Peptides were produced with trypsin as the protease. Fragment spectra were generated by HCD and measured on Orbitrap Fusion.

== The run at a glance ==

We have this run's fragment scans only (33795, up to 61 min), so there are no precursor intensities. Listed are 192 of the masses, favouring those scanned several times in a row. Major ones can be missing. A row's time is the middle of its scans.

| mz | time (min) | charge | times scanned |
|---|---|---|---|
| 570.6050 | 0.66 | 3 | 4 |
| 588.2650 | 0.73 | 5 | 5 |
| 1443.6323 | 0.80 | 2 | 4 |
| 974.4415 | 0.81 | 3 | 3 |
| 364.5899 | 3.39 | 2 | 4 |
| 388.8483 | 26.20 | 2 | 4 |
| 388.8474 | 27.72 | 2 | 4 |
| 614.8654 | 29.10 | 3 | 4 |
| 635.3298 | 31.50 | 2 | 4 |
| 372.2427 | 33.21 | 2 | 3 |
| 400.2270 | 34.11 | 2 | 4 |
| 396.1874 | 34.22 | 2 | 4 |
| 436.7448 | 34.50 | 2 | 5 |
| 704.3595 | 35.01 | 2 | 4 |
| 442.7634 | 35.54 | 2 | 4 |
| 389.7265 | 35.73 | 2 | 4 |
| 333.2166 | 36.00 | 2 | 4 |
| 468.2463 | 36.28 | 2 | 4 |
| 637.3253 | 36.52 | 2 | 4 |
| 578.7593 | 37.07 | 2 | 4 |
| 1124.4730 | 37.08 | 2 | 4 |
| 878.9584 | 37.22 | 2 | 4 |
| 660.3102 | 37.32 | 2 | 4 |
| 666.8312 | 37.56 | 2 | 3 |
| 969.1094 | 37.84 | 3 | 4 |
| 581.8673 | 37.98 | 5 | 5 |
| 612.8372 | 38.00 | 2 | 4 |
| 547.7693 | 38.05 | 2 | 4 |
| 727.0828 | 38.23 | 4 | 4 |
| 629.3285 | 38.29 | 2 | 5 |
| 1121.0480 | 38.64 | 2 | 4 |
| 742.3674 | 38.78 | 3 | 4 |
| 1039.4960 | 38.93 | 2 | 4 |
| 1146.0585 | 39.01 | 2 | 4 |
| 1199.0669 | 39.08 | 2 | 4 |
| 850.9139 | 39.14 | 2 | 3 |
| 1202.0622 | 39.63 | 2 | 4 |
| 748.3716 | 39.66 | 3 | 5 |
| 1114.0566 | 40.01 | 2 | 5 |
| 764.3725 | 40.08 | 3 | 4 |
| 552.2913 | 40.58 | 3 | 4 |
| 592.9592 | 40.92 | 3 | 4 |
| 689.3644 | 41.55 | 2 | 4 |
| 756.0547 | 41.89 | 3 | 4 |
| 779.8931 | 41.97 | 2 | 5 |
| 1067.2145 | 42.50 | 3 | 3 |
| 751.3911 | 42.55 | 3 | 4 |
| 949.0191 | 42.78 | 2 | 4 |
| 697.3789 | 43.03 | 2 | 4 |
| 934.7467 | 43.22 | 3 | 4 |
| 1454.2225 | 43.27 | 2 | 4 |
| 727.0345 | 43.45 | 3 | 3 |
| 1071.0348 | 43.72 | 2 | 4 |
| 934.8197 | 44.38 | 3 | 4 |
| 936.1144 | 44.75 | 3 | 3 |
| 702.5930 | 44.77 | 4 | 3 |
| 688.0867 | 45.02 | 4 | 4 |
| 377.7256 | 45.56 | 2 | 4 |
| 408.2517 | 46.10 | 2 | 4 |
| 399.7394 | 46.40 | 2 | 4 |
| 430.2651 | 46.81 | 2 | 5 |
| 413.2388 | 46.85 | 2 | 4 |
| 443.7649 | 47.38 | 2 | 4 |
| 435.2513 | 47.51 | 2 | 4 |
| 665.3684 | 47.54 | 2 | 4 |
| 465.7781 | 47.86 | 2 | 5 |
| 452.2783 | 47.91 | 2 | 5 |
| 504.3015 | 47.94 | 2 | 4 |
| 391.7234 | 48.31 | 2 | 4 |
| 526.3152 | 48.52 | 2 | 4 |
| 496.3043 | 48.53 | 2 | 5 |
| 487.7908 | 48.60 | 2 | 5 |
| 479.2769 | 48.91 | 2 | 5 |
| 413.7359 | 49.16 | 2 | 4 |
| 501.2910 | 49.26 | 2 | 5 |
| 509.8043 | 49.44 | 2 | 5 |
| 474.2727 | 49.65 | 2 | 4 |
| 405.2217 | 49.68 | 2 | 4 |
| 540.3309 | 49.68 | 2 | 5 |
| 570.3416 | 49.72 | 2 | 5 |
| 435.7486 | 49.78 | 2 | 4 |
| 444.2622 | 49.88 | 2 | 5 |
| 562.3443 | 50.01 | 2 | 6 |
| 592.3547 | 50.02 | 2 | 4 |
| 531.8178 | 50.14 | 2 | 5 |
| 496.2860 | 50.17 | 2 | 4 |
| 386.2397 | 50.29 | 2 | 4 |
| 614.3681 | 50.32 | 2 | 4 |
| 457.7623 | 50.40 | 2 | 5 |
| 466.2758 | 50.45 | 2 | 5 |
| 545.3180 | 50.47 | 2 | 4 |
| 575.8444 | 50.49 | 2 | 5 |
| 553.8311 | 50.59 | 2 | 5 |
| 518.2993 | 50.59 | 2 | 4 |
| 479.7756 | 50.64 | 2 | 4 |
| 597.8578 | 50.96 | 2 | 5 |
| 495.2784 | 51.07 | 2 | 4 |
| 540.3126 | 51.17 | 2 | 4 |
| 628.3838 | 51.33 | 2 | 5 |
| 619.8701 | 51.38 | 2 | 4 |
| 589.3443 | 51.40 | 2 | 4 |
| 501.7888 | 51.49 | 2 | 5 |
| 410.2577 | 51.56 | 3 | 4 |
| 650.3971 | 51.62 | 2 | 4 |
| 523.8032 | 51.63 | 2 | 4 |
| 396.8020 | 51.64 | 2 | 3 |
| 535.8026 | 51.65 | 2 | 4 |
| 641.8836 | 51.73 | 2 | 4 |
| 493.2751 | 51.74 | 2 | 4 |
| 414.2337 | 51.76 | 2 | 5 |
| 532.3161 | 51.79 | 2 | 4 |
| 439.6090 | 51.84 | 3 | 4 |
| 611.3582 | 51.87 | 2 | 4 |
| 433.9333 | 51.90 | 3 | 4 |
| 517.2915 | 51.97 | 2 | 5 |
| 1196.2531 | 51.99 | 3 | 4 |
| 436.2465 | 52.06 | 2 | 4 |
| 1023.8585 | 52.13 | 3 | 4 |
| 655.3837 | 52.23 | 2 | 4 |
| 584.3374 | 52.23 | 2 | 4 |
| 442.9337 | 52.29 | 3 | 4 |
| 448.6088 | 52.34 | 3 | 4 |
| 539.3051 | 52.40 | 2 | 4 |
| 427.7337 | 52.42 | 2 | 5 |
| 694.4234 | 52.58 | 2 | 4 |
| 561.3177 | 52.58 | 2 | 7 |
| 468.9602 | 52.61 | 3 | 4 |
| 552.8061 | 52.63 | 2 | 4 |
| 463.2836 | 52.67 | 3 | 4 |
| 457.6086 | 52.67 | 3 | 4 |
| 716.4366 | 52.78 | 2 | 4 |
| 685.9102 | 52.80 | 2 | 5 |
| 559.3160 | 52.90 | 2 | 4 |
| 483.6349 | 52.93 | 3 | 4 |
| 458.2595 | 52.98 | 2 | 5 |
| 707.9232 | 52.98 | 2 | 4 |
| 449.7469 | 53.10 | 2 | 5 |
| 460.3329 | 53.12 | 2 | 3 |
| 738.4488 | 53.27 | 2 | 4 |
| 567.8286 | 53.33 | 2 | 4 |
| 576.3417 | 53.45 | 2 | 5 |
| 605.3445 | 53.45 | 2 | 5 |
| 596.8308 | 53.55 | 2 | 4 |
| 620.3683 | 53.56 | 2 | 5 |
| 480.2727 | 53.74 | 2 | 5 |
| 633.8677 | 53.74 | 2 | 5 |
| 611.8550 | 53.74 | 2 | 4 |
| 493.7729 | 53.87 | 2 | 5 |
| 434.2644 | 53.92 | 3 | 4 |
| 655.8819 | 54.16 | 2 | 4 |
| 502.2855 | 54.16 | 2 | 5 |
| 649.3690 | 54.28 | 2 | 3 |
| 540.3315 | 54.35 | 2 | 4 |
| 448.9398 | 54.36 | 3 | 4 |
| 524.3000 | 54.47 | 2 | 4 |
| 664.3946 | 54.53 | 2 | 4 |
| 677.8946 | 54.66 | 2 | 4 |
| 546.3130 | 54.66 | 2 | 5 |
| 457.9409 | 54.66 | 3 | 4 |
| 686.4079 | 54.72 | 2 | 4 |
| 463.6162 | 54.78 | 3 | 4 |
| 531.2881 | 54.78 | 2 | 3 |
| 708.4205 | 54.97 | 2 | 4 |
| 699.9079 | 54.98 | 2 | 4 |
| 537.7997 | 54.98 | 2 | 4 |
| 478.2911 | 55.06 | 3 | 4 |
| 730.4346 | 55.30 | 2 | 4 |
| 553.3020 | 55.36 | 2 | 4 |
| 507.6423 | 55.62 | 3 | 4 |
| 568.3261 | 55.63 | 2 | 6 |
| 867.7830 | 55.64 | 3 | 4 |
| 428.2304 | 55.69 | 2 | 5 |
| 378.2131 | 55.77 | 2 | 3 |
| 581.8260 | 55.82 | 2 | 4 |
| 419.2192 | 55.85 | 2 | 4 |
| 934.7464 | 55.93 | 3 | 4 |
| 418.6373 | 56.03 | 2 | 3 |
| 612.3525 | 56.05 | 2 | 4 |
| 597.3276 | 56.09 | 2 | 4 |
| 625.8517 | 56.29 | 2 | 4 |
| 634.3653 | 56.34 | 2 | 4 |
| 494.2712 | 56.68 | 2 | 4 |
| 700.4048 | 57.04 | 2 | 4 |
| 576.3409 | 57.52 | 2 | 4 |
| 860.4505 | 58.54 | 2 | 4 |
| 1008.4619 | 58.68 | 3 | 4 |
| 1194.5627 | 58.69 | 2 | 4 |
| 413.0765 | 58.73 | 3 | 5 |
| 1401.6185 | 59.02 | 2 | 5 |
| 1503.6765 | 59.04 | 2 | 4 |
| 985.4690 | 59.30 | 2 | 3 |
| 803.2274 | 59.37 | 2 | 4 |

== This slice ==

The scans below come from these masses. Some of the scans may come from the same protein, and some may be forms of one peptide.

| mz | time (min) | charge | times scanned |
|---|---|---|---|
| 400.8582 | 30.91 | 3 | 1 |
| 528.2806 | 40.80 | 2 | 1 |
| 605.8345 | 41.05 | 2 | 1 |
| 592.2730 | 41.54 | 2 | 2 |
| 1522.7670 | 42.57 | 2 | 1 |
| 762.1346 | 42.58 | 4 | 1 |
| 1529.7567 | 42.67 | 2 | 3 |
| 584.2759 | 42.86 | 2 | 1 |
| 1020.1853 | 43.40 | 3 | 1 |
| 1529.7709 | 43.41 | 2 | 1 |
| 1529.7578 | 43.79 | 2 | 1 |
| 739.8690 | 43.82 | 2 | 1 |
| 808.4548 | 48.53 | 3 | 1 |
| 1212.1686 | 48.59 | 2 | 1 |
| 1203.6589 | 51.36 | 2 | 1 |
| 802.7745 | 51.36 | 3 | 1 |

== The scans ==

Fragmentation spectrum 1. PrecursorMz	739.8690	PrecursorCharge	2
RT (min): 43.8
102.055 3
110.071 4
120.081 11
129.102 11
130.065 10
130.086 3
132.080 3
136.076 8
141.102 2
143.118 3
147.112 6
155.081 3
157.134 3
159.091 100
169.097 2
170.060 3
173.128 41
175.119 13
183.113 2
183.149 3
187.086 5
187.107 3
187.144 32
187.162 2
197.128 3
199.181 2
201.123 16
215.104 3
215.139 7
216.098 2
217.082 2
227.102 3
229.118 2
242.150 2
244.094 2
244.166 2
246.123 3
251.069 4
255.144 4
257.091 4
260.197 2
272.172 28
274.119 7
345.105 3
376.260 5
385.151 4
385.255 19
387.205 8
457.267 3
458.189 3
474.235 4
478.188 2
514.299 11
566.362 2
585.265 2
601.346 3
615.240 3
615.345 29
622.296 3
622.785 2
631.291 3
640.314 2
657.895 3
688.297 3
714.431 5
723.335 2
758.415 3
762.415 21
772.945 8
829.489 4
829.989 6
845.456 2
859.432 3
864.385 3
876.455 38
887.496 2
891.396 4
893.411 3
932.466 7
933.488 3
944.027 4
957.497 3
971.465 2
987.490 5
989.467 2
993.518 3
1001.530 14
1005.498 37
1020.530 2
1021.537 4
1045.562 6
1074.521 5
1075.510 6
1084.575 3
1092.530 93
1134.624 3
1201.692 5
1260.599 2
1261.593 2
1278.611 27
Potential peptides: {"SLWSENFTELPR": "secure"}
Fragment matches: imm(W) 159.091; y9 1092.530; a2 173.128; y7 876.455; y8 1005.498; y5 615.345; y2 272.172; y10 1278.611; y6 762.415; y3 385.255; b2 201.123; y1 175.119; imm(F) 120.081; y4 514.299; b3 387.205; int(WS) 274.119; y9-NH3 1075.510; y8-H2O 987.490; y9-H2O 1074.521; b4 474.235; y2-NH3 255.144; imm(E) 102.055; y10-NH3 2+ 631.291; y7-NH3 859.432; int(WS-CO) 246.123; b7 864.385; int(EN-CO) 216.098; y10-NH3 1261.593; b5-H2O 585.265; b2-H2O 183.113; y10-H2O 1260.599; int(EN) 244.094; int(SE) 217.082

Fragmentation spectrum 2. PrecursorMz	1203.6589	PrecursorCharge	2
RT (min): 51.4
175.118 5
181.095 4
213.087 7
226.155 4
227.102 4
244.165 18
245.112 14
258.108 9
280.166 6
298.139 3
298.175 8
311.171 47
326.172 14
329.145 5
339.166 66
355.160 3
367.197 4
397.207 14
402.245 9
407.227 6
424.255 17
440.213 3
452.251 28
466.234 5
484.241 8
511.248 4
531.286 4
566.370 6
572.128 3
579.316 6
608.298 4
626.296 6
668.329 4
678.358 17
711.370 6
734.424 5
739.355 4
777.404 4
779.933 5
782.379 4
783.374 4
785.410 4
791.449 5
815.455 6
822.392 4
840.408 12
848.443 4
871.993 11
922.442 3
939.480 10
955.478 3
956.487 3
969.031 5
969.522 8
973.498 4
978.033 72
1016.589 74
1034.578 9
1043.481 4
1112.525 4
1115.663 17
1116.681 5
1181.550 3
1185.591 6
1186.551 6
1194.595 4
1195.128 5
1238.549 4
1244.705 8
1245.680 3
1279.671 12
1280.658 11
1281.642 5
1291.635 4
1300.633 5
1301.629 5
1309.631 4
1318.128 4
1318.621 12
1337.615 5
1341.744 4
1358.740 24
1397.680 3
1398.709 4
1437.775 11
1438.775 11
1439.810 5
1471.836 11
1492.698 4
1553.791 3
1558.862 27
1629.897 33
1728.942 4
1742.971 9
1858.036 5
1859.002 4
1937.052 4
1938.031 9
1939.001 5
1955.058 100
Potential peptides: {"[-17.0265]-QGAVIPDIASLNEVPKIFEGLGR": "secure"}
Fragment matches: y18 1955.058; y9 1016.589; y18 2+ 978.033; b4 339.166; a4 311.171; y15 1629.897; b5 452.251; y14 1558.862; y12 1358.740; y6 678.358; a5 424.255; y10 1115.663; int(PDIA) 397.207; int(IPD) 326.172; y16 2+ 871.993; y13 1471.836; y19 2+ 1034.578; y16 1742.971; y18-NH3 1938.031; y4 402.245; y18-NH3 2+ 969.522; int(PDIAS) 484.241; y11 1244.705; int(PD) 213.087; y15 2+ 815.455; y7 791.449; y14 2+ 779.933; y1 175.118; y17 1858.036; parent-NH3 2+ 1195.128; y18-H2O 2+ 969.031; int(PK) 226.155; y18-H2O 1937.052; b17 1728.942; b8 777.404; b13 1291.635; b18-NH3 1859.002; y5 531.286; b9 848.443; int(NEVP) 440.213

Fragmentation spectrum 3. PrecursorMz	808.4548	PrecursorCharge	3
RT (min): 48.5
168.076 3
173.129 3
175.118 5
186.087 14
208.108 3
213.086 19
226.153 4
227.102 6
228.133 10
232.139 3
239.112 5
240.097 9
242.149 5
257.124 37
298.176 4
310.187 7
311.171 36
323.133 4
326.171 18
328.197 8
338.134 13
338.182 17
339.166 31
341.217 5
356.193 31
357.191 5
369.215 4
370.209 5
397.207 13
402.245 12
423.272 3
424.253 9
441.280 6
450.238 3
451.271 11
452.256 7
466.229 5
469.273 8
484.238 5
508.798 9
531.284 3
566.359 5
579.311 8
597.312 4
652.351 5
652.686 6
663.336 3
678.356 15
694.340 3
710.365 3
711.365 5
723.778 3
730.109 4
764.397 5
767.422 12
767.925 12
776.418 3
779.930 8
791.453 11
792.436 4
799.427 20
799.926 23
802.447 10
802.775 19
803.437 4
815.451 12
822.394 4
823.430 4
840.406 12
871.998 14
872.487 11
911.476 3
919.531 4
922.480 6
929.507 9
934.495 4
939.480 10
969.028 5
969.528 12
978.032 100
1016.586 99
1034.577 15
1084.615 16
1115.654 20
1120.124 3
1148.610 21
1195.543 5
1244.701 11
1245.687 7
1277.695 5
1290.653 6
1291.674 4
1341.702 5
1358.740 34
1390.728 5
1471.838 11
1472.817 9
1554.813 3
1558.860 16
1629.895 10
Against scan 2, the neutral mass is about 17.04 Da heavier. The peaks in common include that scan's y13, y14, y14 2+, y15, y15 2+, y16 2+, y18 2+ and y19 2+.
Potential peptides: {"QGAVIPDIASLNEVPKIFEGLGR": "secure"}
Fragment matches: y18 2+ 978.032; y9 1016.586; b3 257.124; y12 1358.740; b4 356.193; b4-NH3 339.166; y10 1115.654; parent-NH3 3+ 802.775; int(PD) 213.086; int(IPD) 326.171; b4-H2O 338.182; y14 1558.860; y6 678.356; y19 2+ 1034.577; y16 2+ 871.998; b2 186.087; int(PDIA) 397.207; y4 402.245; y15 2+ 815.451; y18-NH3 2+ 969.528; y11 1244.701; b5-H2O 451.271; y13 1471.838; y15 1629.895; int(LN) 228.133; parent-H2O 3+ 802.447; y17 2+ 929.507; y9 2+ 508.798; b3-NH3 240.097; y14 2+ 779.930; b5 469.273; y3-NH3 328.197; b5-NH3 452.256; b13-H2O 1290.653; a5 441.280; y18-H2O 2+ 969.028; int(GAVI) 341.217; int(PDIAS) 484.238; y1 175.118; y12-NH3 1341.702; b3-H2O 239.112; b14-NH3 1390.728; y8 919.531; int(PK) 226.153; b10-H2O 934.495; y5 531.284; y2 232.139; b2-H2O 168.076; b7-H2O 663.336

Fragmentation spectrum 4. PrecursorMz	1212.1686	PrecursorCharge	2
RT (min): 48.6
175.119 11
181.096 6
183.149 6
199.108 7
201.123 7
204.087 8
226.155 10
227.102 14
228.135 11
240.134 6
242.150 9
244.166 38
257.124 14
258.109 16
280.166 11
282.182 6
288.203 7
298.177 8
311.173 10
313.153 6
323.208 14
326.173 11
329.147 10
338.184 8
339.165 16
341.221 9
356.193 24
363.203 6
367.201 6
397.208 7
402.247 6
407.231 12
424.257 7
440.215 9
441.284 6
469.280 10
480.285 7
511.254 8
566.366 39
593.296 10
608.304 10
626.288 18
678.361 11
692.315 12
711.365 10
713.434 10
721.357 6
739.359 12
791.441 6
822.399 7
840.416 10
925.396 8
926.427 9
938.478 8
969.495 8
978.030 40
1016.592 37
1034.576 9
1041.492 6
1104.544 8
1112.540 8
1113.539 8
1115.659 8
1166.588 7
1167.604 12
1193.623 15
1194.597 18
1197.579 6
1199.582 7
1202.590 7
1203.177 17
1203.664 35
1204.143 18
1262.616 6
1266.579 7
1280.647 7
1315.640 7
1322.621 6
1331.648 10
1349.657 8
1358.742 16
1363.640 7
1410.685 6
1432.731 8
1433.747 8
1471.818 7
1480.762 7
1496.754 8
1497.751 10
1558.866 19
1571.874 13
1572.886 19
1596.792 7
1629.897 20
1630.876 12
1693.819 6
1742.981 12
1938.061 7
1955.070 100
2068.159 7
Same neutral mass as scan 3, in a different charge state and at about the same time. Recurring here: that scan's y9, y10, y12, y13, y14, y15, y18 2+ and y19 2+.
Potential peptides: {"QGAVIPDIASLNEVPKIFEGLGR": "secure"}
Fragment matches: y18 1955.070; y18 2+ 978.030; y9 1016.592; parent-NH3 2+ 1203.664; b4 356.193; y15 1629.897; y14 1558.866; parent-H2O 2+ 1203.177; b4-NH3 339.165; y12 1358.742; b3 257.124; y16 1742.981; int(IPD) 326.173; int(GAV) 228.135; y6 678.361; y1 175.119; b5 469.280; y19 2+ 1034.576; int(NEVP) 440.215; int(GAVI) 341.221; b4-H2O 338.184; y10 1115.659; int(PDIA) 397.208; y19 2068.159; y13 1471.818; y4 402.247; a5 441.284; y7 791.441

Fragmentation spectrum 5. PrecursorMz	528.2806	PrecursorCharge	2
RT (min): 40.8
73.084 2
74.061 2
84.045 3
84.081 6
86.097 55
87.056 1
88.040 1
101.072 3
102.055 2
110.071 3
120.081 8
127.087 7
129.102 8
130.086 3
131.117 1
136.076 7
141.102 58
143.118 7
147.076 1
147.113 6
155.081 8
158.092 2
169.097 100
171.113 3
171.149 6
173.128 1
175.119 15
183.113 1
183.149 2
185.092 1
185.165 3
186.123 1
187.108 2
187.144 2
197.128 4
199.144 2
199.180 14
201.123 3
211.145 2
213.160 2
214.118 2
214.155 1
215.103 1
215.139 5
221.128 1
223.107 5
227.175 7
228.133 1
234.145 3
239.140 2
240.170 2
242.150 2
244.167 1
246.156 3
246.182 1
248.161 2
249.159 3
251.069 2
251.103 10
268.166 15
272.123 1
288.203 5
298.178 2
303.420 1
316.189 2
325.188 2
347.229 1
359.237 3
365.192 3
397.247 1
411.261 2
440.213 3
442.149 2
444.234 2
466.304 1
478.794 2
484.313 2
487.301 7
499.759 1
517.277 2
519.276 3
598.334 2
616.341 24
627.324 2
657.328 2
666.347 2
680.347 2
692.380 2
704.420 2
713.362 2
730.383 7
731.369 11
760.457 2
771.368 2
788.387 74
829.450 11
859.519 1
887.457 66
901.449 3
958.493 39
Potential peptides: {"PAVGDEQLAR": "secure"}
Fragment matches: b2 169.097; y7 788.387; y8 887.457; a2 141.102; imm(L/I) 86.097; y9 958.493; y5 616.341; b3 268.166; y1 175.119; y6 731.369; y4 487.301; int(AV-CO) 143.118; imm(E-H2O) 84.045; y2 246.156; int(AV) 171.113; b5 440.213; imm(Q) 101.072; y3 359.237; parent-H2O 2+ 519.276; b4 325.188; y8 2+ 444.234; imm(E) 102.055; y7-NH3 771.368; y6-H2O 713.362; int(QL) 242.150; a3 240.170; y5-H2O 598.334; y1-NH3 158.092; int(AVG) 228.133; int(QL-CO) 214.155; int(VGD) 272.123; imm(D) 88.040

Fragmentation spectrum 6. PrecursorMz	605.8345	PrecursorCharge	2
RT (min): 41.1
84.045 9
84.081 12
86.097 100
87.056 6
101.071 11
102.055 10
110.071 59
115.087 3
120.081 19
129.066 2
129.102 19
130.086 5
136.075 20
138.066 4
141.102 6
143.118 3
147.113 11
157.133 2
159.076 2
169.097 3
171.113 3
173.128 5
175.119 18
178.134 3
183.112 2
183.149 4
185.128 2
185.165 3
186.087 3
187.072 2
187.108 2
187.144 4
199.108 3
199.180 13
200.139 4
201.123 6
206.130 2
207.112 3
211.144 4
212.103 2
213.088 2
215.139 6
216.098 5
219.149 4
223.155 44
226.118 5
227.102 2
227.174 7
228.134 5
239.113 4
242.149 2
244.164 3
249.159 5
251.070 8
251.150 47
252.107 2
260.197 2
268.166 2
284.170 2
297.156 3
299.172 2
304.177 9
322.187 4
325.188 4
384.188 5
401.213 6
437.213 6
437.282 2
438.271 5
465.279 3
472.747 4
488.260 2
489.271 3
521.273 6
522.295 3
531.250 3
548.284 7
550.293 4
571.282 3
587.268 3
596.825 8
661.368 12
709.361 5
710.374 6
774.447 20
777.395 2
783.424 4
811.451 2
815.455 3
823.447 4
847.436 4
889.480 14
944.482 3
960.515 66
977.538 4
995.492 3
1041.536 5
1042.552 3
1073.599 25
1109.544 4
Potential peptides: {"HLADIIFPER": "secure"}
Fragment matches: imm(L/I) 86.097; y8 960.515; imm(H) 110.071; b2 251.150; a2 223.155; y9 1073.599; y6 774.447; imm(F) 120.081; y1 175.119; y7 889.480; int(II-CO) 199.180; y5 661.368; imm(E) 102.055; b3-H2O 304.177; imm(E-H2O) 84.045; parent-H2O 2+ 596.825; y4 548.284; int(II) 227.174; b4 437.213; y3 401.213; y3-NH3 384.188; b5 550.293; b3 322.187; y4-NH3 531.250; int(DIIF) 489.271; int(PE-CO) 199.108; int(PE) 227.102; int(AD-CO) 159.076; int(LA) 185.128; int(LA-CO) 157.133; int(AD) 187.072

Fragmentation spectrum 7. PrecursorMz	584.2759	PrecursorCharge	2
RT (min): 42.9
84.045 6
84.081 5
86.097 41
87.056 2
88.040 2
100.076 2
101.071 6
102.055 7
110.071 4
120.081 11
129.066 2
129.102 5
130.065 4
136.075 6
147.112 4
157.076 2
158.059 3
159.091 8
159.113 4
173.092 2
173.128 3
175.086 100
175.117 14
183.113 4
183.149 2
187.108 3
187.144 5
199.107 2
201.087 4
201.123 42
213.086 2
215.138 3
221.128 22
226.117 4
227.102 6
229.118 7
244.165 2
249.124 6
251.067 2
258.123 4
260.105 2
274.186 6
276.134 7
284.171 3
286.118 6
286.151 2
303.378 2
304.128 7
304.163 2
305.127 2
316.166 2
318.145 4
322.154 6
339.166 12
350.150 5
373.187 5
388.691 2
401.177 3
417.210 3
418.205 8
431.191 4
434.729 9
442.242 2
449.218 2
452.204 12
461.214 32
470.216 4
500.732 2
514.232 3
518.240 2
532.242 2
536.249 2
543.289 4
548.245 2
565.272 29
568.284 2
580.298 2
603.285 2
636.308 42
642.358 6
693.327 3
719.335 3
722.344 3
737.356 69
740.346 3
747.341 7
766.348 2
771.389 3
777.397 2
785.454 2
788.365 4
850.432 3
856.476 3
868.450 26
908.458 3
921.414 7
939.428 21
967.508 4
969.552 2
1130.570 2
Potential peptides: {"DLW[+15.9949]TAFNER": "probable"}
Fragment matches: y6 737.356; a2 201.123; y5 636.308; imm(L/I) 86.097; y7-H2O 2+ 461.214; y4 565.272; y7 939.428; y1 175.117; imm(F) 120.081; imm(W) 159.091; y3 418.205; imm(E) 102.055; int(W[+15.9949]T-CO) 276.134; int(W[+15.9949]T) 304.128; y7-H2O 921.414; b2 229.118; imm(E-H2O) 84.045; int(W[+15.9949]T-H2O) 286.118; y7 2+ 470.216; b3 431.191; b4-H2O 514.232; int(LW[+15.9949]T) 417.210; y3-NH3 401.177; y6-H2O 719.335; int(TA) 173.092; a1 88.040; imm(N) 87.056; y4-NH3 548.245; y2 304.163; y8-NH3 2+ 518.240; int(LW[+15.9949]) 316.166; y2-H2O 286.151; b4 532.242; b5 603.285

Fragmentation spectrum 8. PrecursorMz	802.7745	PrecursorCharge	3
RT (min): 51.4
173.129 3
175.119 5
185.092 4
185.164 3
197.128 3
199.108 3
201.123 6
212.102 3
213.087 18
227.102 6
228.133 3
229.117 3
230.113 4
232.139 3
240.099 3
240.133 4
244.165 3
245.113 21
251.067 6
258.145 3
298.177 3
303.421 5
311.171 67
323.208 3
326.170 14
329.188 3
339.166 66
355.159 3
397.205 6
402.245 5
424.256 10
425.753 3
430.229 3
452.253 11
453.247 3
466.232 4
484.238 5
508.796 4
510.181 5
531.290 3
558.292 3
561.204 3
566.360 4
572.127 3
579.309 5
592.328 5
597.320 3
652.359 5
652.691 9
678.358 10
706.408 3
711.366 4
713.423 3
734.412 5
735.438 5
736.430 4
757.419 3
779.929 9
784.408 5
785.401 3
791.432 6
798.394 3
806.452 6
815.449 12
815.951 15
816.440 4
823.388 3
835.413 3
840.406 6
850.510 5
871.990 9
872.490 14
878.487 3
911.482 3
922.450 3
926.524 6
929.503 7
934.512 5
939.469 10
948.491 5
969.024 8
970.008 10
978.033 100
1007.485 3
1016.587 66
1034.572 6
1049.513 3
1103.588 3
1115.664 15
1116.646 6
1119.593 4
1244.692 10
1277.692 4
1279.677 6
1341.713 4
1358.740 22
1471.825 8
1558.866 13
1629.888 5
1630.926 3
The same neutral mass as scan 2, in a different charge state and at about the same time. Shared peaks include that scan's y13, y14, y14 2+, y15, y15 2+, y16 2+, y18 2+ and y19 2+.
Potential peptides: {"[-17.0265]-QGAVIPDIASLNEVPKIFEGLGR": "secure"}
Fragment matches: y18 2+ 978.033; a4 311.171; y9 1016.587; b4 339.166; y12 1358.740; int(PD) 213.087; y10 1115.664; y15 2+ 13C 815.951; int(IPD) 326.170; y16 2+ 13C 872.490; y14 1558.866; y15 2+ 815.449; b5 452.253; y11 1244.692; a5 424.256; y6 678.358; y14 2+ 779.929; y16 2+ 871.990; y18-H2O 2+ 969.024; y13 1471.825; y17 2+ 929.503; y7 791.432; int(PDIA) 397.205; y15-H2O 2+ 806.452; y19 2+ 1034.572; int(SL) 201.123; y4 402.245; int(PDIAS) 484.238; y15 1629.888; y1 175.119; y9 2+ 508.796; int(PD-CO) 185.092; y12-NH3 1341.713; a3 212.102; int(LN) 228.133; y2 232.139; int(DI) 229.117; int(SL-CO) 173.129; int(PDIASL) 597.320; b3 240.099; int(VP) 197.128; y5 531.290

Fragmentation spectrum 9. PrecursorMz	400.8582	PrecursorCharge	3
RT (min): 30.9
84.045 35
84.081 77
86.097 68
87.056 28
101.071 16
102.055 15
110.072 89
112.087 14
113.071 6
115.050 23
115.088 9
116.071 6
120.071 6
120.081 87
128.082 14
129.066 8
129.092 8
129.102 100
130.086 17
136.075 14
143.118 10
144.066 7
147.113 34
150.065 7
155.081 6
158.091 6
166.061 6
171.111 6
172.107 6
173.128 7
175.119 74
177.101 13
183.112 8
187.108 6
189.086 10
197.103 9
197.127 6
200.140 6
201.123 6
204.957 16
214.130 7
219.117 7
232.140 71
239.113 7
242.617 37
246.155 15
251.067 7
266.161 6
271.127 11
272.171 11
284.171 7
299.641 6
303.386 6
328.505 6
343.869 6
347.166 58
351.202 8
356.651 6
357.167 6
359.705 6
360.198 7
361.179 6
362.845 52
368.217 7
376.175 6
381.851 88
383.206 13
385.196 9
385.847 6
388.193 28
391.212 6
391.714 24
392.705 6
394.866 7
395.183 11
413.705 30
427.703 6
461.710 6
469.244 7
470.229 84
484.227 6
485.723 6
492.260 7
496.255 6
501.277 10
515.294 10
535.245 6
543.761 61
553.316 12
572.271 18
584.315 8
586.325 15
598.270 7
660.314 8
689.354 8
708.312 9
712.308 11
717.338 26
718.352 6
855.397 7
Potential peptides: {"GGFGR[+14.0157]GGGGHDGR": "probable"}
Fragment matches: imm(H) 110.072; y12 3+ 381.851; imm(F) 120.081; y10 2+ 470.229; y1 175.119; y2 232.140; y11 2+ 543.761; y3 347.166; y11 3+ 362.845; y4 2+ 242.617; a2 87.056; b9 717.338; b2 115.050; y12 2+ 572.271; imm(R-NH3) 112.087; y5 2+ 271.127; parent-NH3 3+ 395.183; y8 712.308; b8 660.314; y6 598.270; y2-H2O 214.130; b10 2+ 427.703; y6 2+ 299.641; y10-NH3 2+ 461.710; y11-NH3 2+ 535.245; y4 484.227; y1-NH3 158.091

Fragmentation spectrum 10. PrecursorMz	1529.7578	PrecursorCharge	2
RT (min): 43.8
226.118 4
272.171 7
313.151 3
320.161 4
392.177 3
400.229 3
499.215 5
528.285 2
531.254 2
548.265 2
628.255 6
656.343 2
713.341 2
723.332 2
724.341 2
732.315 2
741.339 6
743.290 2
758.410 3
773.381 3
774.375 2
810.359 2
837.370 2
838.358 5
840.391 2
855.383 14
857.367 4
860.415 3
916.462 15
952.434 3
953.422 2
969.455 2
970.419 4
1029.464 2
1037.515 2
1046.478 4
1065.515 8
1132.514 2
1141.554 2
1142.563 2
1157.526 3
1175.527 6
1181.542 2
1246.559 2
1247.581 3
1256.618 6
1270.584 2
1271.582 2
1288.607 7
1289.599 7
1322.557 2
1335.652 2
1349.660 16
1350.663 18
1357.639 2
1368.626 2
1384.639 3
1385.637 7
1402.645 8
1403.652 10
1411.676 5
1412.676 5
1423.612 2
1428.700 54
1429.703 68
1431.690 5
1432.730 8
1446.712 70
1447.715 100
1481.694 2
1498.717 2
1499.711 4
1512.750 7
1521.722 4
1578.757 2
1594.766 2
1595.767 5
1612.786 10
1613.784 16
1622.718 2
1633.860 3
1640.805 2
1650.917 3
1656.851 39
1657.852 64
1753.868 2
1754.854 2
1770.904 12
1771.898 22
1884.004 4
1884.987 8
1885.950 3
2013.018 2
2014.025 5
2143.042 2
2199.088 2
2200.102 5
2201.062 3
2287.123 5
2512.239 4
Potential peptides: unassigned

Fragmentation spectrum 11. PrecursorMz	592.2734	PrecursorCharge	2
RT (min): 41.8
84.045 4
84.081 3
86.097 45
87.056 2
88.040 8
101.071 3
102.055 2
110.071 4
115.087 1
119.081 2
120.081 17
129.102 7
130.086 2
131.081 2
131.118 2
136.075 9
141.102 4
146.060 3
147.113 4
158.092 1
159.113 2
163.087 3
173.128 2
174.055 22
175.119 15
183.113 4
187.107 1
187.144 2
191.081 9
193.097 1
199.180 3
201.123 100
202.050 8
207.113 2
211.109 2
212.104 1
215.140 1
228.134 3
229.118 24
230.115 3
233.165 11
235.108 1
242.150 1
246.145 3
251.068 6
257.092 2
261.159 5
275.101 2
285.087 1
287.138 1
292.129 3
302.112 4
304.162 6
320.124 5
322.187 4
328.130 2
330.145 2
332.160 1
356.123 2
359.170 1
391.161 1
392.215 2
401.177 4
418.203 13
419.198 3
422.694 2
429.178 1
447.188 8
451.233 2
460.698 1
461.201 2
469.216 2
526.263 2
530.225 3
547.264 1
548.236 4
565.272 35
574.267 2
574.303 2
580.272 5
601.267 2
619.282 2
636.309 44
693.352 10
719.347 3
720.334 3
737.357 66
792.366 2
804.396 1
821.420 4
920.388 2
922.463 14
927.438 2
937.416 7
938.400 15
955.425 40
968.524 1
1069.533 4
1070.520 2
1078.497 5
Relative to scan 7, this peptide measures about 16.00 Da heavier. Recurring here: that scan's b2, y1, y2, y3, y4, y5 and y6. Moved by the same mass: that scan's b3 to 447.188, b4 to 548.236, y7 to 955.425.
Potential peptides: {"DLW[+31.9898]TAFNER": "probable"}
Fragment matches: a2 201.123; y6 737.357; imm(L/I) 86.097; y5 636.309; y7 955.425; y4 565.272; b2 229.118; imm(F) 120.081; y7-NH3 938.400; y1 175.119; y3 418.203; b3 447.188; a1 88.040; y7-H2O 937.416; y2 304.162; int(W[+31.9898]T) 320.124; b4 548.236; y3-NH3 401.177; imm(E-H2O) 84.045; int(W[+31.9898]T-H2O) 302.112; b4-H2O 530.225; y6-H2O 719.347; int(W[+31.9898]T-CO) 292.129; y6-NH3 720.334; imm(E) 102.055; imm(N) 87.056; y7-H2O 2+ 469.216; b2-H2O 211.109; b5-H2O 601.267; y1-NH3 158.092; int(LW[+31.9898]) 332.160; int(W[+31.9898]TA) 391.161; y2-NH3 287.138; y4-H2O 547.264; b3-H2O 429.178

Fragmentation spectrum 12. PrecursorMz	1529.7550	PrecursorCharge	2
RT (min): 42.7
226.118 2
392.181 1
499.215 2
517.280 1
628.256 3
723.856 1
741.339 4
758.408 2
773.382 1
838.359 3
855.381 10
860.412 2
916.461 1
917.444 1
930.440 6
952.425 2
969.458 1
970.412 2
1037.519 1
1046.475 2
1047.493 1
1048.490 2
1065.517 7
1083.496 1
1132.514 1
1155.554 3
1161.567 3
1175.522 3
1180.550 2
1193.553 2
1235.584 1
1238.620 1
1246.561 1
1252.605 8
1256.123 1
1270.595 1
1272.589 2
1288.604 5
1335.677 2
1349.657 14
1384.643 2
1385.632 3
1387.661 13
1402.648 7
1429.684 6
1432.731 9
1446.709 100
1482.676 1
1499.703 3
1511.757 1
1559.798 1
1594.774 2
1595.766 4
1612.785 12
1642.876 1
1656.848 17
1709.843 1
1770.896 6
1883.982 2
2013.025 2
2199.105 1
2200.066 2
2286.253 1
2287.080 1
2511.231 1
Potential peptides: none found

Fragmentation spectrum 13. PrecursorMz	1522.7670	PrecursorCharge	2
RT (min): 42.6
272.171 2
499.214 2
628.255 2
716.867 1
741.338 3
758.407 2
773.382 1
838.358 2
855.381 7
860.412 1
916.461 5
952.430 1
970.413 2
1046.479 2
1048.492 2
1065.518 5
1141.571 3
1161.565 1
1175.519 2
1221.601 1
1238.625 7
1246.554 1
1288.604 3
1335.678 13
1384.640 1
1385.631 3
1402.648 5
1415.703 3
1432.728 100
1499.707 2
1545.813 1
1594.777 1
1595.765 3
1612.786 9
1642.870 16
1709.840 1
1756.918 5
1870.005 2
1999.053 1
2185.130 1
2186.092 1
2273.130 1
Potential peptides: {"GVYLDPQSGEELNPIPPPPQPYQQQPR": "secure"}
Fragment matches: y12 1432.728; y14 1642.870; y11 1335.678; b15 1612.786; y10 1238.625; b13 1402.648; y7 916.461; y15 1756.918; y12-NH3 1415.703; b12 1288.604; b15-NH3 1595.765; b13-NH3 1385.631; y9 1141.571; int(PQSGEE) 628.255; b11 1175.519; int(PQSGE) 499.214; b14 1499.707; y2 272.171; b10 1046.479; y16 1870.005; y10-NH3 1221.601; b15-H2O 1594.777; y13 1545.813; b8 860.412; b7 773.382; y17 1999.053; b13-H2O 1384.640; b16 1709.840

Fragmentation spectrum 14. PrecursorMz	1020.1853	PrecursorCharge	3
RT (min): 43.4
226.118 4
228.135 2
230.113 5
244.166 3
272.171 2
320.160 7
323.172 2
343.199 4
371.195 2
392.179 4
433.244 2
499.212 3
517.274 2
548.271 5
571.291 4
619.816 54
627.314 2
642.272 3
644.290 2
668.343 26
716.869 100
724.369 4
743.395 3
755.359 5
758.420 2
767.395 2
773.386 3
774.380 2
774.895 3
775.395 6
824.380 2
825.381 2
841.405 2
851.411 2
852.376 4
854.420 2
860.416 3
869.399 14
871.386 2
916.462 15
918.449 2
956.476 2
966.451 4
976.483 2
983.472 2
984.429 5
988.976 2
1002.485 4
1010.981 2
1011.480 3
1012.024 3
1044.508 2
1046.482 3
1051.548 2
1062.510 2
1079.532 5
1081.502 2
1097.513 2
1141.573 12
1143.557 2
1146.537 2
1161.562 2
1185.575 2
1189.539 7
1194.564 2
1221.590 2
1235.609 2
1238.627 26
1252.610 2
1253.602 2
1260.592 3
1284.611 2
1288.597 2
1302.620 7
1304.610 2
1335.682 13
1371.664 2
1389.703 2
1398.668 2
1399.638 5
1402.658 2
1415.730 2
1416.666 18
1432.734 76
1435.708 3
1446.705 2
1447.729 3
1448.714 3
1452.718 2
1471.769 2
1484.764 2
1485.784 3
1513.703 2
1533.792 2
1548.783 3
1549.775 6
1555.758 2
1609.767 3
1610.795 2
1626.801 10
Compared with scan 13, the neutral mass is about 14.01 Da heavier. The peaks in common include that scan's b8, b10, y2, y7, y9, y10, y11 and y12. Moved by the same mass: scan 13's b11 to 1189.539, b12 to 1302.620, b13 to 1416.666, b14 to 1513.703, b15 to 1626.801.
Potential peptides: {"GVYLDPQSGEE[+14.0157]LNPIPPPPQPYQQQPR": "favoured", "GVYLDPQSGE[+14.0157]ELNPIPPPPQPYQQQPR": "outside chance"}
Fragment matches (first sequence): y12 2+ 716.869; y12 1432.734; y10 2+ 619.816; y10 1238.627; y11 2+ 668.343; b13 1416.666; y7 916.462; y11 1335.682; y9 1141.573; b15 1626.801; b12 1302.620; b11 1189.539; b3 320.160; b5 548.271; b13-NH3 1399.638; int(PQ) 226.118; int(YLD) 392.179; y9 2+ 571.291; b15-NH3 1609.767; b10 1046.482; int(PQSGE) 499.212; int(PQSGEE[+14.0157]) 642.272; b7 773.386; b8 860.416; b14 1513.703; b6-H2O 627.314; int(PPQ) 323.172; y2 272.171; b4 433.244; int(LN) 228.135; y10-NH3 1221.590; int(PPPPQ) 517.274; int(E[+14.0157]LN) 371.195; b12-H2O 1284.611

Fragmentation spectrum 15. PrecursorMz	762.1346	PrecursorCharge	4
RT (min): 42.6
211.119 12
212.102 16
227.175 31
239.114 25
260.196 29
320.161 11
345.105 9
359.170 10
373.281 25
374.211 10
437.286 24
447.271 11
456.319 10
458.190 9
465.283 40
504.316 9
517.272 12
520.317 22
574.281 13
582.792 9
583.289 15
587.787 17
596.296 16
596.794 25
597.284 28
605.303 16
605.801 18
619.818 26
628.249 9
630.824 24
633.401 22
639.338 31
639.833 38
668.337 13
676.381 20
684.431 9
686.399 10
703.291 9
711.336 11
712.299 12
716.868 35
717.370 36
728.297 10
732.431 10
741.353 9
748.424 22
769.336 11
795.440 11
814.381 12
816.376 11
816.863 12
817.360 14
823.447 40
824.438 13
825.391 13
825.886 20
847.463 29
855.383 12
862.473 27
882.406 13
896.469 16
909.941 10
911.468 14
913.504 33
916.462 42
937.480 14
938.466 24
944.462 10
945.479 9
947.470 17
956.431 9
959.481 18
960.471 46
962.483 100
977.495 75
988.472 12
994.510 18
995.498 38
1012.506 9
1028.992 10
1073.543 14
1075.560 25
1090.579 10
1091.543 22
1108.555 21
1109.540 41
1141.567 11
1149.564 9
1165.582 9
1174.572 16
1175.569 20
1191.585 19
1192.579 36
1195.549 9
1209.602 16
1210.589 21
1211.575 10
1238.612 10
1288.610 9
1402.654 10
Potential peptides: {"GVYLDPQSGEELNPIPPPPQPYQQQPR via the M+1 peak": "probable"}
Fragment matches: y7 916.462; y12 2+ 13C 717.370; y12 2+ 716.868; y10 2+ 619.818; y21-H2O 2+ 1191.585; y11 2+ 668.337; y9 1141.567; b3 320.161; y10 1238.612; b13 1402.654; b12 1288.610

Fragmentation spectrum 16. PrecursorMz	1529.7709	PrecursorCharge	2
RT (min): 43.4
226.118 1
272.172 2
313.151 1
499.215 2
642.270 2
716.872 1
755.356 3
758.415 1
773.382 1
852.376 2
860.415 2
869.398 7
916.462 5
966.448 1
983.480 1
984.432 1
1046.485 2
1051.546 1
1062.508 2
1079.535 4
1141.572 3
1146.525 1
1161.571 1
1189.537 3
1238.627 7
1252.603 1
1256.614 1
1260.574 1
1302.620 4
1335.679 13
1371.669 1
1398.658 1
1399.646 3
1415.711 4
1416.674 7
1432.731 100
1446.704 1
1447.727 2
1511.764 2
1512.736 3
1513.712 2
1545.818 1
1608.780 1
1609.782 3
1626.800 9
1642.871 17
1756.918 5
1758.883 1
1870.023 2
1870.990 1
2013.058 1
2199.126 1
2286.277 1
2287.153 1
Relative to scan 13, this peptide measures about 14.01 Da heavier. Shared peaks include that scan's y7, y9, y10, y11, y12, y13, y14 and y15. Shifted by that mass: scan 13's b11 to 1189.537, b12 to 1302.620, b13 to 1416.674, b14 to 1513.712, b15 to 1626.800.
Potential peptides: {"GVYLDPQSGEE[+14.0157]LNPIPPPPQPYQQQPR": "probable"}
Fragment matches: y12 1432.731; y14 1642.871; y11 1335.679; b15 1626.800; b13 1416.674; y10 1238.627; y15 1756.918; y7 916.462; b12 1302.620; y12-NH3 1415.711; b15-NH3 1609.782; y9 1141.572; b13-NH3 1399.646; b11 1189.537; b14 1513.712; b10 1046.485; y2 272.172; int(PQSGE) 499.215; int(PQSGEE[+14.0157]) 642.270; b8 860.415; y17 2013.058; b7 773.382; b13-H2O 1398.658; int(PQ) 226.118; y19 2199.126; y13 1545.818; b15-H2O 1608.780; int(PQS) 313.151

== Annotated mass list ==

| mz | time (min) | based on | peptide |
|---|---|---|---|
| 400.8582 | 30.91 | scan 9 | GGFGR[+14.0157]GGGGHDGR |
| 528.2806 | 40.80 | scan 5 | PAVGDEQLAR |
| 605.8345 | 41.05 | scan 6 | HLADIIFPER |
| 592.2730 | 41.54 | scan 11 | DLW[+31.9898]TAFNER |
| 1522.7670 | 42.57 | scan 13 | GVYLDPQSGEELNPIPPPPQPYQQQPR |
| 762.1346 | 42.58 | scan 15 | GVYLDPQSGEELNPIPPPPQPYQQQPR via the M+1 peak |
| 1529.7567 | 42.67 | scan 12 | no label |
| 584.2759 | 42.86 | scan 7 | DLW[+15.9949]TAFNER |
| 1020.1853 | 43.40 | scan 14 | GVYLDPQSGEE[+14.0157]LNPIPPPPQPYQQQPR (site uncertain) |
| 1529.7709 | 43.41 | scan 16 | GVYLDPQSGEE[+14.0157]LNPIPPPPQPYQQQPR |
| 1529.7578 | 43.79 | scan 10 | no label |
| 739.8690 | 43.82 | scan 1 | SLWSENFTELPR |
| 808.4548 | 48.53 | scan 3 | QGAVIPDIASLNEVPKIFEGLGR |
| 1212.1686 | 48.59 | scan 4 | QGAVIPDIASLNEVPKIFEGLGR |
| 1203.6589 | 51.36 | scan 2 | [-17.0265]-QGAVIPDIASLNEVPKIFEGLGR |
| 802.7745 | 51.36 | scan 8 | [-17.0265]-QGAVIPDIASLNEVPKIFEGLGR |